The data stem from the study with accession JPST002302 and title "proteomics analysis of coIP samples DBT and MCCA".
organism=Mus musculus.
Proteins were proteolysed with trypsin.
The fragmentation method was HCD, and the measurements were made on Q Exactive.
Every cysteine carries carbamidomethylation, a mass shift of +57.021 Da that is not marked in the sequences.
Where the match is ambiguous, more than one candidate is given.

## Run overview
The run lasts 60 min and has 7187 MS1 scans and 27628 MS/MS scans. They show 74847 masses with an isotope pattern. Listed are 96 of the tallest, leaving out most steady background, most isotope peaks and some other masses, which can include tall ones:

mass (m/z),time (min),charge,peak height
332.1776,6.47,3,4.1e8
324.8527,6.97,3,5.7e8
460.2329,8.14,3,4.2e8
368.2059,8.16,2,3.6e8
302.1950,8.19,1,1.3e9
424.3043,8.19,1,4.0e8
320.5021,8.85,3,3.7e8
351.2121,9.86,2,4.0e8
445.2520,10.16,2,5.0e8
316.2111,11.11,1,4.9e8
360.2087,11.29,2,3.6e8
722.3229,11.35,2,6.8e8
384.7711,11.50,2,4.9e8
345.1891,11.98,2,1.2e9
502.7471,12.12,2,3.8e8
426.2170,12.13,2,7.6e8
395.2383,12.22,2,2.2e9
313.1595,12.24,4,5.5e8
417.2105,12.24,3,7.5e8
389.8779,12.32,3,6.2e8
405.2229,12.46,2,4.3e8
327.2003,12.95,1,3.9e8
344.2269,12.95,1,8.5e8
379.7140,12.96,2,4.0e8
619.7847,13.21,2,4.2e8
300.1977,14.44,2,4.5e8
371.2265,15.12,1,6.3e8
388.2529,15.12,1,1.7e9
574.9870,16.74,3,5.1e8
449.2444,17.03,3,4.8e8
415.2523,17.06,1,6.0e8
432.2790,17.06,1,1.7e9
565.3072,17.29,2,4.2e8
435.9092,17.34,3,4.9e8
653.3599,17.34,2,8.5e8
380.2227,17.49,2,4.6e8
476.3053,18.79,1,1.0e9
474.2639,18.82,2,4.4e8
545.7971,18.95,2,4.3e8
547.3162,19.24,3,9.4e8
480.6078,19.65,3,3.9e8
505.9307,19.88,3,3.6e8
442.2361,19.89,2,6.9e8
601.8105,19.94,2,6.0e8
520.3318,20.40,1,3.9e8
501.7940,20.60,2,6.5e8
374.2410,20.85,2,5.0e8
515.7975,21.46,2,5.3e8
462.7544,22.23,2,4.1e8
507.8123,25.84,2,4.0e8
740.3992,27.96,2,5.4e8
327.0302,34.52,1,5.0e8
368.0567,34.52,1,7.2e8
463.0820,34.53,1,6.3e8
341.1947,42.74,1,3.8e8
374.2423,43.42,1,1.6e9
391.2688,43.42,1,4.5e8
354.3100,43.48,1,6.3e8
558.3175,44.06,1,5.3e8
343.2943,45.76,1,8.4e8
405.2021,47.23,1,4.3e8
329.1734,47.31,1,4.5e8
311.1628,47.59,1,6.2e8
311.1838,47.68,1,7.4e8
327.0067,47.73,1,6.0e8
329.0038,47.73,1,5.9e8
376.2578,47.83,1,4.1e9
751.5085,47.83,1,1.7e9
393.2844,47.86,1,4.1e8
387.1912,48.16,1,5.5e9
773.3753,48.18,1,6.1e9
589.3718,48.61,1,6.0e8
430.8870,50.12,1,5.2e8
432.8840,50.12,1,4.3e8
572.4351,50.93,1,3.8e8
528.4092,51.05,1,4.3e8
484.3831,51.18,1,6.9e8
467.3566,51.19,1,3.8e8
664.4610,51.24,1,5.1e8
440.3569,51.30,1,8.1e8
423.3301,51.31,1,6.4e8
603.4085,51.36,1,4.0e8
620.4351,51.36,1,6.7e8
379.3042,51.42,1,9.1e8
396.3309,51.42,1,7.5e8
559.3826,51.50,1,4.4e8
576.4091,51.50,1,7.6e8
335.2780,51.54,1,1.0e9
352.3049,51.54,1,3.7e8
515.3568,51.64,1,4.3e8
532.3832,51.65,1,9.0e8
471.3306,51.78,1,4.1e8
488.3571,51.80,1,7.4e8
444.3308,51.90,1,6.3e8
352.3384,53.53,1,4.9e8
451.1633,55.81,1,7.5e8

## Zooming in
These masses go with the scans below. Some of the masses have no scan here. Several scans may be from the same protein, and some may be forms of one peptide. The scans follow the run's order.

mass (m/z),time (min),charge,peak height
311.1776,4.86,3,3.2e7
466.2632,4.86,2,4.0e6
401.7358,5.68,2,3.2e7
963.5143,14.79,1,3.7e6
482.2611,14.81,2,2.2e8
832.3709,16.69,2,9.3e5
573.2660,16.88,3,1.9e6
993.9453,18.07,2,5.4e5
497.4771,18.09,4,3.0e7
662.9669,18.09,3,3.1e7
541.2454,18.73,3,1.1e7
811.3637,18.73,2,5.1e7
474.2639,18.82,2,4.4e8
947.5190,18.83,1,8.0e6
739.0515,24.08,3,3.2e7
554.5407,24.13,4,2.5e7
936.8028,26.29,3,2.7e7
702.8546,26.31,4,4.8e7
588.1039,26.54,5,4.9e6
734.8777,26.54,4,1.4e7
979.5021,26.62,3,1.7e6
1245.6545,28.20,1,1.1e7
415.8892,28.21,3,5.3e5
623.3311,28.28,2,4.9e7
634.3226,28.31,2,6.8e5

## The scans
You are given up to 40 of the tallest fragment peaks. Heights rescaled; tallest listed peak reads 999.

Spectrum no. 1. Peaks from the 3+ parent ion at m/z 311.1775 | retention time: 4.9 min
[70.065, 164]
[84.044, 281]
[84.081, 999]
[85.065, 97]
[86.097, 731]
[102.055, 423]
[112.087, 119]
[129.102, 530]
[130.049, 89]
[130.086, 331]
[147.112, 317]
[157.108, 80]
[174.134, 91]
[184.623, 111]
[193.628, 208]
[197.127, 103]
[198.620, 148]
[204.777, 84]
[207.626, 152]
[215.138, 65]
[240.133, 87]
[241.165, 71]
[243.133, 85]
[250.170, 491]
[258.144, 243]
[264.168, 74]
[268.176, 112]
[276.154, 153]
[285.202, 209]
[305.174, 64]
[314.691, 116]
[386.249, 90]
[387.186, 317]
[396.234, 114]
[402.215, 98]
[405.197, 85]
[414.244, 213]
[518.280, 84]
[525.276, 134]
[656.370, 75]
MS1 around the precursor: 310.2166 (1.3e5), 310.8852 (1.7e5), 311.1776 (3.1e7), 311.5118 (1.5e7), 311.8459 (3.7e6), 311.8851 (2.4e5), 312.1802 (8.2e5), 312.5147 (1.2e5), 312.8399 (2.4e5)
Annotated peaks: {"y(1) +K": 147.112, "y(2) +E": 276.154, "y(3) +E": 405.197, "y(4) +L": 518.280, "b(2) +RK": 285.202, "b(3) +E": 414.244, "b(3)++": 207.626, "b(4)++ +L": 264.168, "b(5) +E": 656.370, "y(1)-H2O": 129.102, "y(1)-NH3": 130.086, "y(2)-H2O": 258.144, "y(3)-H2O": 387.186, "b(2)-NH3": 268.176, "b(3)-H2O": 396.234, "b(3)-H2O++": 198.620, "a(3)": 386.249, "prec-H2O+++": 305.174, "internal-EL-CO": 215.138, "internal-EL": 243.133, "immonium E-H2O": 84.044, "immonium K-NH3": 84.081, "immonium L/I": 86.097, "immonium E": 102.055, "immonium R-NH3": 112.087}
Putative peptide: RKELEEK [99%]
Protein: Myosin-6 (Myh6, Q02566) (or a close relative)

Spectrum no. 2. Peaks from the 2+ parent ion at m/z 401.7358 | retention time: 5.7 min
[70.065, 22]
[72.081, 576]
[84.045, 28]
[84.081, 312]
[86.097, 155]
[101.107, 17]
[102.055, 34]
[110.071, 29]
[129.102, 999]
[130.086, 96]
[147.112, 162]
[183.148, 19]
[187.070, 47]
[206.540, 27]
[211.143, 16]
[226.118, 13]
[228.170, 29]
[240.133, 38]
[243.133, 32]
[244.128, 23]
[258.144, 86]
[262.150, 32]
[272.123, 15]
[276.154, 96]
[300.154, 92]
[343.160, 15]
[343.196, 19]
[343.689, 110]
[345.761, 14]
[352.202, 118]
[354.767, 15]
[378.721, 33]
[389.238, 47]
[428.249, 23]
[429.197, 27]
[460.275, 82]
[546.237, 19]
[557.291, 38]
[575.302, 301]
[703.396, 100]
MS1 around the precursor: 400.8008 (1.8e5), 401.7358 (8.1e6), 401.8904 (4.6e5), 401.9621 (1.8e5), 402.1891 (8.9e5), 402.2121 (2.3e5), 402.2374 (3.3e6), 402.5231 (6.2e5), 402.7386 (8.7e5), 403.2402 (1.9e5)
Annotated peaks: {"y(1) +K": 147.112, "y(2) +E": 276.154, "y(3) +L": 389.238, "y(4) +A": 460.275, "y(5) +D": 575.302, "y(6) +K": 703.396, "y(6)++": 352.202, "b(2) +VK": 228.170, "b(3) +D": 343.196, "y(1)-H2O": 129.102, "y(1)-NH3": 130.086, "y(2)-H2O": 258.144, "y(5)-H2O": 557.291, "y(6)-NH3++": 343.689, "b(2)-NH3": 211.143, "internal-DA": 187.070, "internal-LE": 243.133, "internal-KD": 244.128, "internal-DAL": 300.154, "internal-KDAL": 428.249, "internal-DALE": 429.197, "immonium V": 72.081, "immonium E-H2O": 84.045, "immonium K-NH3": 84.081, "immonium L/I": 86.097, "immonium K": 101.107, "immonium E": 102.055}
Putative peptide: VKDALEK [99%]
Protein: Myosin-6 (Myh6, Q02566) (or a close relative)

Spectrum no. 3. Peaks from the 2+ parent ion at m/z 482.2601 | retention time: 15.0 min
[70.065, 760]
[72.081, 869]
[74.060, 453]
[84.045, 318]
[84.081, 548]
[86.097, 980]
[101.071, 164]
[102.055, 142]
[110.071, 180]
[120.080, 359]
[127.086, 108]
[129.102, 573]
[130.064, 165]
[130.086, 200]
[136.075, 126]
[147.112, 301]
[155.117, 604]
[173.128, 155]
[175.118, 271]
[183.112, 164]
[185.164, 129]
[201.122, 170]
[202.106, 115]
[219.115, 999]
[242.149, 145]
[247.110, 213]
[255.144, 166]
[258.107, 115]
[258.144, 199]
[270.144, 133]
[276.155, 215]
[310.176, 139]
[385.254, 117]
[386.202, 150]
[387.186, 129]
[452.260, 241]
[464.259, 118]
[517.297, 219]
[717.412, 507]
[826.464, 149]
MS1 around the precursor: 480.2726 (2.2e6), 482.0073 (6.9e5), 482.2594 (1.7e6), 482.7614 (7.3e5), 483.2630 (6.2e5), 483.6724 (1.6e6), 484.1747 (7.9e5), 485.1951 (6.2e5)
Annotated peaks: {"y(1) +K": 147.112, "y(2) +E": 276.155, "y(4) +LQ": 517.297, "y(6) +SL": 717.412, "b(2) +M[+15.9949]V": 247.110, "y(1)-H2O": 129.102, "y(1)-NH3": 130.086, "y(2)-H2O": 258.144, "y(3)-H2O": 386.202, "y(3)-NH3": 387.186, "b(2)-CH4SO": 183.112, "b(3)-CH4SO": 270.144, "a(2)": 219.115, "internal-SL-CO": 173.128, "internal-SL": 201.122, "internal-LQ": 242.149, "internal-QE": 258.107, "immonium V": 72.081, "immonium E-H2O": 84.045, "immonium K-NH3": 84.081, "immonium L/I": 86.097, "immonium Q": 101.071, "immonium E": 102.055}
Putative peptide: M[+15.9949]VSLLQEK [99%]
Protein: Myosin-6 (Myh6, Q02566) (or a close relative)

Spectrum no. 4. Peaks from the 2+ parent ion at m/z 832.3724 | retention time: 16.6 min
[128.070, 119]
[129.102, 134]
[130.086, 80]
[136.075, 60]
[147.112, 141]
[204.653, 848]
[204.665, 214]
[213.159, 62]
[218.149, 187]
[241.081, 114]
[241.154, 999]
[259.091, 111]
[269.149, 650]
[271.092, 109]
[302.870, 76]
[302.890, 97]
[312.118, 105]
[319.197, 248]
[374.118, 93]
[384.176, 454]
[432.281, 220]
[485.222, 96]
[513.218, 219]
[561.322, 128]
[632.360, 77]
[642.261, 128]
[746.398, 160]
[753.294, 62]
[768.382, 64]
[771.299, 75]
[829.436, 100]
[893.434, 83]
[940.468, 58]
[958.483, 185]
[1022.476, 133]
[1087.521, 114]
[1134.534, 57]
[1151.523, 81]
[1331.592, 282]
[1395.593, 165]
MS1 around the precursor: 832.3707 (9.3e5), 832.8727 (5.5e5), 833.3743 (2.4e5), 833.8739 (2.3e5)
Annotated peaks: {"y(1) +K": 147.112, "y(2) +A": 218.149, "y(3) +T": 319.197, "y(4) +L": 432.281, "y(5) +E": 561.322, "y(6) +A": 632.360, "y(7) +N": 746.398, "y(8) +M[+15.9949]": 893.434, "y(9) +E": 1022.476, "y(10) +E": 1151.523, "y(12) +DE": 1395.593, "b(2) +[+26.0157]-LE": 269.149, "b(3) +D": 384.176, "b(4) +E": 513.218, "b(5) +E": 642.261, "b(6) +E": 771.299, "y(1)-H2O": 129.102, "y(1)-NH3": 130.086, "y(8)-CH4SO": 829.436, "y(9)-CH4SO": 958.483, "y(10)-CH4SO": 1087.521, "y(12)-CH4SO": 1331.592, "b(6)-H2O": 753.294, "a(2)": 241.154, "a(4)": 485.222, "internal-EE-H2O": 241.081, "internal-EE": 259.091, "internal-EDE": 374.118}
Putative peptide: [+26.0157]-LEDEEEM[+15.9949]NAELTAK [90%]
Protein: Myosin-6 (Myh6, Q02566) (or a close relative)

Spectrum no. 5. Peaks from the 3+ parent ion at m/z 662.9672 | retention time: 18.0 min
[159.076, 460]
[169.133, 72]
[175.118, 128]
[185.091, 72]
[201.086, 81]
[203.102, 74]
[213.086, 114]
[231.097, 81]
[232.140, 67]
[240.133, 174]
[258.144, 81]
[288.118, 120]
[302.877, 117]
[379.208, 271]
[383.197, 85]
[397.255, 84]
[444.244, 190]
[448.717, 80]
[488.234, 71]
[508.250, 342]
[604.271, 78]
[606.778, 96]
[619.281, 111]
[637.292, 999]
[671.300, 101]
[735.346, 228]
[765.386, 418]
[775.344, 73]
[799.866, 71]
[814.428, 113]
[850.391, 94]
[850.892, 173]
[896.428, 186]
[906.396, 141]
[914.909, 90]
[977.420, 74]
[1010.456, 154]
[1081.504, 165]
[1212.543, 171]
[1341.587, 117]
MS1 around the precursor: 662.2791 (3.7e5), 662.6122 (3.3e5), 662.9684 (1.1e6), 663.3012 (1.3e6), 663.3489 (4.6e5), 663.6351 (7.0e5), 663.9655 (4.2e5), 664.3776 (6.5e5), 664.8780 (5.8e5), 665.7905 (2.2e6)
Annotated peaks: {"y(1) +R": 175.118, "y(2) +G": 232.140, "y(3) +F": 379.208, "y(4) +E": 508.250, "y(5) +E": 637.292, "y(6) +K": 765.386, "y(6)++": 383.197, "y(7) +M": 896.428, "y(7)++": 448.717, "y(9) +AN": 1081.504, "y(10) +M": 1212.543, "y(10)++": 606.778, "y(11) +E": 1341.587, "y(11)++": 671.300, "y(12)++ +K": 735.346, "y(13)++ +E": 799.866, "y(14)++ +T": 850.391, "y(15)++ +E": 914.909, "b(2) +SA": 159.076, "b(3) +E": 288.118, "b(7)": 775.344, "b(9) +MA": 977.420, "y(5)-H2O": 619.281, "internal-AE": 201.086, "internal-ET-CO": 203.102, "internal-ET-H2O": 213.086, "internal-ET": 231.097, "internal-EK-H2O": 240.133, "internal-EK": 258.144, "internal-ETEK": 488.234, "y(14)++ isotope": 850.892}
Putative peptide: SAETEKEMANMKEEFGR [99%]
Protein: Myosin-6 (Myh6, Q02566)

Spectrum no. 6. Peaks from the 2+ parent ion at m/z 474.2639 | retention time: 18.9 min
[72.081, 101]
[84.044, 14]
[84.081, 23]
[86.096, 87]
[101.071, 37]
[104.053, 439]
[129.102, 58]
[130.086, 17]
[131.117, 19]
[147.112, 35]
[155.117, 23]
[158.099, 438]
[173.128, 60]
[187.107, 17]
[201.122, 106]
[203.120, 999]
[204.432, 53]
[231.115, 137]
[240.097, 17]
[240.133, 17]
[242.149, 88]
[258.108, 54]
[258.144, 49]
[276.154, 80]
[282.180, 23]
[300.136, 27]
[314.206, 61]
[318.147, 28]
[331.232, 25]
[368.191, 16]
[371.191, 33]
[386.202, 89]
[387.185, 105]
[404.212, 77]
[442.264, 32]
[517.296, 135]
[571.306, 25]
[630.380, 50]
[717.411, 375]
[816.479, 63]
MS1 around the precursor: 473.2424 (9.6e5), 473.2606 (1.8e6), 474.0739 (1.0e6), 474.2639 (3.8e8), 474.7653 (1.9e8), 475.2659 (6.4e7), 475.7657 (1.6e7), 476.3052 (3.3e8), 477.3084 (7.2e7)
Relative to scan 3, the neutral mass is about 15.99 Da lighter. Recurring here: scan 3's y(1), y(2), y(4) and y(6). Shifted by that mass: scan 3's b(2) to 231.115.
Annotated peaks: {"y(1) +K": 147.112, "y(2) +E": 276.154, "y(3) +Q": 404.212, "y(4) +L": 517.296, "y(5) +L": 630.380, "y(6) +S": 717.411, "y(7) +V": 816.479, "b(2) +MV": 231.115, "b(3) +S": 318.147, "y(1)-H2O": 129.102, "y(1)-NH3": 130.086, "y(2)-H2O": 258.144, "y(3)-H2O": 386.202, "y(3)-NH3": 387.185, "b(3)-H2O": 300.136, "a(2)": 203.120, "internal-SL-CO": 173.128, "internal-VS": 187.107, "internal-SL": 201.122, "internal-QE-H2O": 240.097, "internal-LQ": 242.149, "internal-QE": 258.108, "internal-SLL": 314.206, "internal-LQE": 371.191, "internal-SLLQ": 442.264, "immonium V": 72.081, "immonium E-H2O": 84.044, "immonium K-NH3": 84.081, "immonium L/I": 86.096, "immonium Q": 101.071, "immonium M": 104.053}
Putative peptide: MVSLLQEK [99%]
Protein: Myosin-6 (Myh6, Q02566) (or a close relative)

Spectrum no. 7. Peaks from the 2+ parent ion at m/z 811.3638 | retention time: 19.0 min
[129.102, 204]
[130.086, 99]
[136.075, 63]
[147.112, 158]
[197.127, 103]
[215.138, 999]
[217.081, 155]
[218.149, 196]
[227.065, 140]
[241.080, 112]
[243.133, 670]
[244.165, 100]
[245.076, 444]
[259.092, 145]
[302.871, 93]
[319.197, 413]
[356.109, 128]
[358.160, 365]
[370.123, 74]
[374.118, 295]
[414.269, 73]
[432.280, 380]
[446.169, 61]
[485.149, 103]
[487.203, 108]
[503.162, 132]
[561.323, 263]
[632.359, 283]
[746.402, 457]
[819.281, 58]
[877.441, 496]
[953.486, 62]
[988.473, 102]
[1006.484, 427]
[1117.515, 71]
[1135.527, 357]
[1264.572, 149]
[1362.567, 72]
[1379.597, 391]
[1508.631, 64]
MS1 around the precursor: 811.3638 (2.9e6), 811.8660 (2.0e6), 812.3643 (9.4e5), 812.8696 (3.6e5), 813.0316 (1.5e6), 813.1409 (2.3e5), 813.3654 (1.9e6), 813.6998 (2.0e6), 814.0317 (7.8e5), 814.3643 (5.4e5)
Relative to scan 4, this peptide measures about 42.02 Da lighter. The peaks in common include that scan's y(1), y(2), y(3), y(4), y(5), y(6) and y(7).
Annotated peaks: {"y(1) +K": 147.112, "y(2) +A": 218.149, "y(3) +T": 319.197, "y(4) +L": 432.280, "y(5) +E": 561.323, "y(6) +A": 632.359, "y(7) +N": 746.402, "y(8) +M": 877.441, "y(9) +E": 1006.484, "y(10) +E": 1135.527, "y(11) +E": 1264.572, "y(12) +D": 1379.597, "y(13) +E": 1508.631, "b(2) +LE": 243.133, "b(3) +D": 358.160, "b(4) +E": 487.203, "y(1)-H2O": 129.102, "y(1)-NH3": 130.086, "y(4)-H2O": 414.269, "y(9)-H2O": 988.473, "y(10)-H2O": 1117.515, "y(12)-NH3": 1362.567, "a(2)": 215.138, "internal-ED-CO": 217.081, "internal-ED-H2O": 227.065, "internal-EE-H2O": 241.080, "internal-ED": 245.076, "internal-EE": 259.092, "internal-EDE-H2O": 356.109, "internal-EDE": 374.118, "internal-EMNA": 446.169, "internal-EDEE": 503.162}
Putative peptide: LEDEEEMNAELTAK [99%]
Protein: Myosin-6 (Myh6, Q02566) (or a close relative)

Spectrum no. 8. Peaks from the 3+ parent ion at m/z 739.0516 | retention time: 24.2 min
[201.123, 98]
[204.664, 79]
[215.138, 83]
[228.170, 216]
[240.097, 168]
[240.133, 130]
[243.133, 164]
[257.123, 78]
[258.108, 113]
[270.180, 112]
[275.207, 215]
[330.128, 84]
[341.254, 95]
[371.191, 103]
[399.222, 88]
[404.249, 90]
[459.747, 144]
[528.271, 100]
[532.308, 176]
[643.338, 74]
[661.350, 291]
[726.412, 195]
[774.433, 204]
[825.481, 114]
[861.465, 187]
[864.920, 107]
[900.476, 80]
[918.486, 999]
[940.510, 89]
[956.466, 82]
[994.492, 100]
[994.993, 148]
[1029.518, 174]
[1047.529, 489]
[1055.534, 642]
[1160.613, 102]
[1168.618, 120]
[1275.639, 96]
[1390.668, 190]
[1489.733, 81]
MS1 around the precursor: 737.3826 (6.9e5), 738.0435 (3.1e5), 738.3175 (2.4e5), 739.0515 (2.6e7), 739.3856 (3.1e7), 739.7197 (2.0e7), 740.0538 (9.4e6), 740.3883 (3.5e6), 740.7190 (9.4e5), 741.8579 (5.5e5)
Annotated peaks: {"y(2) +KK": 275.207, "y(3) +E": 404.249, "y(4) +Q": 532.308, "y(5) +E": 661.350, "y(6) +L": 774.433, "y(7) +S": 861.465, "y(8) +G": 918.486, "y(8)++": 459.747, "y(9) +E": 1047.529, "y(10) +L": 1160.613, "y(11) +D": 1275.639, "y(12) +D": 1390.668, "y(13) +V": 1489.733, "y(17)++": 994.492, "b(2) +VK": 228.170, "b(3) +L": 341.254, "b(6) +EQQ": 726.412, "b(7) +V": 825.481, "b(8) +D": 940.510, "b(9) +D": 1055.534, "b(9)++": 528.271, "b(10) +L": 1168.618, "y(5)-H2O": 643.338, "y(8)-H2O": 900.476, "y(9)-H2O": 1029.518, "y(15)-NH3++": 864.920, "internal-SL": 201.123, "internal-LE-CO": 215.138, "internal-EQ-H2O": 240.097, "internal-LE": 243.133, "internal-QQ": 257.123, "internal-EQ": 258.108, "internal-VDD": 330.128, "internal-LEQ": 371.191, "y(17)++ isotope": 994.993}
Putative peptide: VKLEQQVDDLEGSLEQEKK [99%]
Protein: Myosin-6 (Myh6, Q02566) (or a close relative)

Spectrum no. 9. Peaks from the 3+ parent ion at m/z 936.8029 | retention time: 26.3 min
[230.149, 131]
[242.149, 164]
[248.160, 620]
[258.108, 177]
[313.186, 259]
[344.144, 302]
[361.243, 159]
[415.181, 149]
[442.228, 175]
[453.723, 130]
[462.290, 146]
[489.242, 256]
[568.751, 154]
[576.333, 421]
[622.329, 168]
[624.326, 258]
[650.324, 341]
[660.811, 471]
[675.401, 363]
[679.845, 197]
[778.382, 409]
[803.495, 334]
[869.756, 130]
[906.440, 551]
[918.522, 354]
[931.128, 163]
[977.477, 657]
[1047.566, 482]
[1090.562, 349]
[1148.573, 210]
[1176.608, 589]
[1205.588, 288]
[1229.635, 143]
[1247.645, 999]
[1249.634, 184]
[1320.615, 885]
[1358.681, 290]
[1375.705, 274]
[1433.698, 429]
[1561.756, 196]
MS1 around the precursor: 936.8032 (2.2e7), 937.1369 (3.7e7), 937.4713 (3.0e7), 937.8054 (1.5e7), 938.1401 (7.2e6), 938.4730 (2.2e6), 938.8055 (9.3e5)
Annotated peaks: {"y(2) +TK": 248.160, "y(3) +L": 361.243, "y(4) +T": 462.290, "y(5) +N": 576.333, "y(6) +V": 675.401, "y(7) +K": 803.495, "y(8) +D": 918.522, "y(9) +E": 1047.566, "y(10) +E": 1176.608, "y(11) +A": 1247.645, "y(11)++": 624.326, "y(12) +Q": 1375.705, "y(20)++": 1148.573, "b(3) +ALQ": 313.186, "b(4) +E": 442.228, "b(6) +AH": 650.324, "b(7) +Q": 778.382, "b(8) +Q": 906.440, "b(8)++": 453.723, "b(9) +A": 977.477, "b(9)++": 489.242, "b(10) +L": 1090.562, "b(11) +D": 1205.588, "b(12) +D": 1320.615, "b(12)++": 660.811, "b(13) +L": 1433.698, "b(14) +Q": 1561.756, "y(2)-H2O": 230.149, "y(11)-H2O": 1229.635, "y(12)-NH3": 1358.681, "y(12)-NH3++": 679.845, "a(6)": 622.329, "prec-NH3+++": 931.128, "internal-LQ": 242.149, "internal-QE": 258.108, "internal-LDD": 344.144, "internal-ALDD": 415.181}
Putative peptide: ALQEAHQQALDDLQAEEDKVNTLTK [99%]
Protein: Myosin-6 (Myh6, Q02566) (or a close relative)

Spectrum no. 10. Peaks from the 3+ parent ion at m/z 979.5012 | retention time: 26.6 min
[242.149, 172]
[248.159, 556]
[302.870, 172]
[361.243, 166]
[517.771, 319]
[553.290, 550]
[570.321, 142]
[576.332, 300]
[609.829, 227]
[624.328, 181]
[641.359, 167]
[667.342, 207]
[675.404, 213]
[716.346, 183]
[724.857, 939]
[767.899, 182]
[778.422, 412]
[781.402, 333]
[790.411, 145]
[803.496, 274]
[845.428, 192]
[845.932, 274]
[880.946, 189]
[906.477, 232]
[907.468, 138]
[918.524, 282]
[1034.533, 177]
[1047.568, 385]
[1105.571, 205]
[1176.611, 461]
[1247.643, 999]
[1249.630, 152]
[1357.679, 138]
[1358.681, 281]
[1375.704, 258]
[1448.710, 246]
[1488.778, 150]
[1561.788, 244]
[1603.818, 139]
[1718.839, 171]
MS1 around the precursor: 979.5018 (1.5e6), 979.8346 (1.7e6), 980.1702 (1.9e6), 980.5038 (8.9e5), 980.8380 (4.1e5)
Compared with scan 9, this peptide measures about 128.09 Da heavier. Shared peaks include that scan's y(6), y(7), y(8), y(9), y(10), y(11), y(11)++ and y(12). Shifted by that mass, divided by the ion's charge: scan 9's b(4) to 570.321 (b(5) here), b(6) to 778.422 (b(7) here), b(7) to 906.477 (b(8) here), b(8) to 1034.533 (b(9) here), b(8)++ to 517.771 (b(9)++ here).
Annotated peaks: {"y(2) +TK": 248.159, "y(3) +L": 361.243, "y(5) +NT": 576.332, "y(6) +V": 675.404, "y(7) +K": 803.496, "y(8) +D": 918.524, "y(9) +E": 1047.568, "y(10) +E": 1176.611, "y(11) +A": 1247.643, "y(11)++": 624.328, "y(12) +Q": 1375.704, "y(13) +L": 1488.778, "y(14) +D": 1603.818, "y(15) +D": 1718.839, "b(5)": 570.321, "b(6) +A": 641.359, "b(7) +H": 778.422, "b(8) +Q": 906.477, "b(9) +Q": 1034.533, "b(9)++": 517.771, "b(10) +A": 1105.571, "b(10)++": 553.290, "b(11)++ +L": 609.829, "b(12)++ +D": 667.342, "b(13) +D": 1448.710, "b(13)++": 724.857, "b(14) +L": 1561.788, "b(14)++": 781.402, "b(15)++ +Q": 845.428, "b(16)++ +A": 880.946, "y(12)-H2O": 1357.679, "y(12)-NH3": 1358.681, "y(16)-H2O++": 907.468, "b(13)-NH3++": 716.346, "internal-LQ": 242.149, "b(15)++ isotope": 845.932}
Putative peptide: KALQEAHQQALDDLQAEEDKVNTLTK [99%]
Protein: Myosin-6 (Myh6, Q02566) (or a close relative)

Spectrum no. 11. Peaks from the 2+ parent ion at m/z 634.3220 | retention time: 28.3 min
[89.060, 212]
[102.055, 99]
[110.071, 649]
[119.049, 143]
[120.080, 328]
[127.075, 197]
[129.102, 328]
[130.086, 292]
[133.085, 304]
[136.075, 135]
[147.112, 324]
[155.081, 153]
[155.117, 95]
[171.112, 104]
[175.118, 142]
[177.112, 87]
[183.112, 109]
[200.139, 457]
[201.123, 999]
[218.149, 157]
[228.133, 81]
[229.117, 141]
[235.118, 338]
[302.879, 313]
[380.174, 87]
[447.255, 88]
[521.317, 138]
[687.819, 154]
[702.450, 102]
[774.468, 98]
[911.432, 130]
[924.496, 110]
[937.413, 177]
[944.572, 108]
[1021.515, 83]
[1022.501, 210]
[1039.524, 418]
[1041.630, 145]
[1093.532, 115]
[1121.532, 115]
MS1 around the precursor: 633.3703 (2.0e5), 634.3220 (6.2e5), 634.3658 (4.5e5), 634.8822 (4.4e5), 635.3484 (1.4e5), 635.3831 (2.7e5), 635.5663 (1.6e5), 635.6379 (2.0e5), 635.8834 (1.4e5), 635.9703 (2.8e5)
Annotated peaks: {"y(1) +K": 147.112, "y(2) +A": 218.149, "y(8)": 924.496, "y(9) +D": 1039.524, "b(2) +DI": 229.117, "b(8)": 937.413, "b(10) +LA": 1121.532, "y(1)-H2O": 129.102, "y(1)-NH3": 130.086, "y(2)-H2O": 200.139, "y(9)-H2O": 1021.515, "y(9)-NH3": 1022.501, "a(2)": 201.123, "a(10)": 1093.532, "immonium E": 102.055}
Putative peptide: DIDDLELTLAK + a sodium ion in place of a proton (+21.982 Da) (site open) [90%]
Protein: Myosin-6 (Myh6, Q02566) (or a close relative)

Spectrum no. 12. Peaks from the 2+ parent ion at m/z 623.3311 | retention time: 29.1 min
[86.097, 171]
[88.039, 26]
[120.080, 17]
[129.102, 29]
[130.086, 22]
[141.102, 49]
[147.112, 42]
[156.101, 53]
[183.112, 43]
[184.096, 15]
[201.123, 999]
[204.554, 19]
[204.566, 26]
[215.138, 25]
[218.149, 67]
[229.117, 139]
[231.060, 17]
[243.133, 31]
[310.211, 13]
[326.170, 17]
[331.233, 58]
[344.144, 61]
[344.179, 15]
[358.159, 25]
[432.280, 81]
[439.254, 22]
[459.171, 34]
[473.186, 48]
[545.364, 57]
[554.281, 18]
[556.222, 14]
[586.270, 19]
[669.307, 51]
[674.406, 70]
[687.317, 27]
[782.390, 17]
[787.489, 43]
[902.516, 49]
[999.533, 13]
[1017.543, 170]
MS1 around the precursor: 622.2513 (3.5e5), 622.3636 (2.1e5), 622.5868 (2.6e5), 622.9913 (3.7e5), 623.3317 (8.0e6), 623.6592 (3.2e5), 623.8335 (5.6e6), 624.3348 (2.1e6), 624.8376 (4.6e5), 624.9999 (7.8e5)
Compared with scan 11, this peptide measures about 21.98 Da lighter. The peaks in common include that scan's b(2), y(1) and y(2). Shifted by that mass: scan 11's y(8) to 902.516, y(9) to 1017.543.
Annotated peaks: {"y(1) +K": 147.112, "y(2) +A": 218.149, "y(3) +L": 331.233, "y(4) +T": 432.280, "y(5) +L": 545.364, "y(6) +E": 674.406, "y(7) +L": 787.489, "y(8) +D": 902.516, "y(9) +D": 1017.543, "b(2) +DI": 229.117, "b(3) +D": 344.144, "b(4) +D": 459.171, "y(1)-H2O": 129.102, "y(1)-NH3": 130.086, "y(9)-H2O": 999.533, "a(1)": 88.039, "a(2)": 201.123, "internal-LT": 215.138, "internal-DD": 231.060, "internal-LE": 243.133, "internal-ELT-H2O": 326.170, "internal-ELT": 344.179, "internal-DLE": 358.159, "internal-DDLE": 473.186, "immonium L/I": 86.097}
Putative peptide: DIDDLELTLAK [99%]
Protein: Myosin-6 (Myh6, Q02566) (or a close relative)

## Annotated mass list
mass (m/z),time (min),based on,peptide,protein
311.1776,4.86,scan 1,RKELEEK,Myh6 (or a close relative)
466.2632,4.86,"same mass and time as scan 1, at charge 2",RKELEEK,Myh6 (or a close relative)
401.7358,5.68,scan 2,VKDALEK,Myh6 (or a close relative)
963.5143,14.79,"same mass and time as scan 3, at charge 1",M[+15.9949]VSLLQEK,Myh6 (or a close relative)
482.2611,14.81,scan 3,M[+15.9949]VSLLQEK,Myh6 (or a close relative)
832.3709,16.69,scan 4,[+26.0157]-LEDEEEM[+15.9949]NAELTAK,Myh6 (or a close relative)
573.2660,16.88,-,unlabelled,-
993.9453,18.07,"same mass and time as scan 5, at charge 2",SAETEKEMANMKEEFGR,Myh6
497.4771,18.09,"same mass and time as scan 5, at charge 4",SAETEKEMANMKEEFGR,Myh6
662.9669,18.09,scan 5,SAETEKEMANMKEEFGR,Myh6
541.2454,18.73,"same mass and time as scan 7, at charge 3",LEDEEEMNAELTAK,Myh6 (or a close relative)
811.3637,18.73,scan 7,LEDEEEMNAELTAK,Myh6 (or a close relative)
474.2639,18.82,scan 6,MVSLLQEK,Myh6 (or a close relative)
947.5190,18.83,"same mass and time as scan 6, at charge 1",MVSLLQEK,Myh6 (or a close relative)
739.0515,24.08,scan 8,VKLEQQVDDLEGSLEQEKK,Myh6 (or a close relative)
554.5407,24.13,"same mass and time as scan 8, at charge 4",VKLEQQVDDLEGSLEQEKK,Myh6 (or a close relative)
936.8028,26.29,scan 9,ALQEAHQQALDDLQAEEDKVNTLTK,Myh6 (or a close relative)
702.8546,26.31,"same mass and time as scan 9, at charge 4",ALQEAHQQALDDLQAEEDKVNTLTK,Myh6 (or a close relative)
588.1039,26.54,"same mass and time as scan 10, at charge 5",KALQEAHQQALDDLQAEEDKVNTLTK,Myh6 (or a close relative)
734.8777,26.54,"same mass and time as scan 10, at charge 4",KALQEAHQQALDDLQAEEDKVNTLTK,Myh6 (or a close relative)
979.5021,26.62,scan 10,KALQEAHQQALDDLQAEEDKVNTLTK,Myh6 (or a close relative)
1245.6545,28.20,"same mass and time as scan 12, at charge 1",DIDDLELTLAK,Myh6 (or a close relative)
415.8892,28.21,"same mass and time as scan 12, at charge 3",DIDDLELTLAK,Myh6 (or a close relative)
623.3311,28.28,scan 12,DIDDLELTLAK,Myh6 (or a close relative)
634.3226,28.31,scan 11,"DIDDLELTLAK and a sodium ion in place of a proton (+21.982 Da), position not fixed by the fragments",Myh6 (or a close relative)

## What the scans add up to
- Scans 1, 2, 3, 4, 5, 6, 7, 8, 9, 10, 11 and 12: 9 peptides of Myosin-6 (Myh6, Q02566). These scans cover residues 844-867, 872-886, 928-941, 955-965, 999-1024 and 1027-1045 of its 1938 residues. 8 of the peptides could also come from a close relative.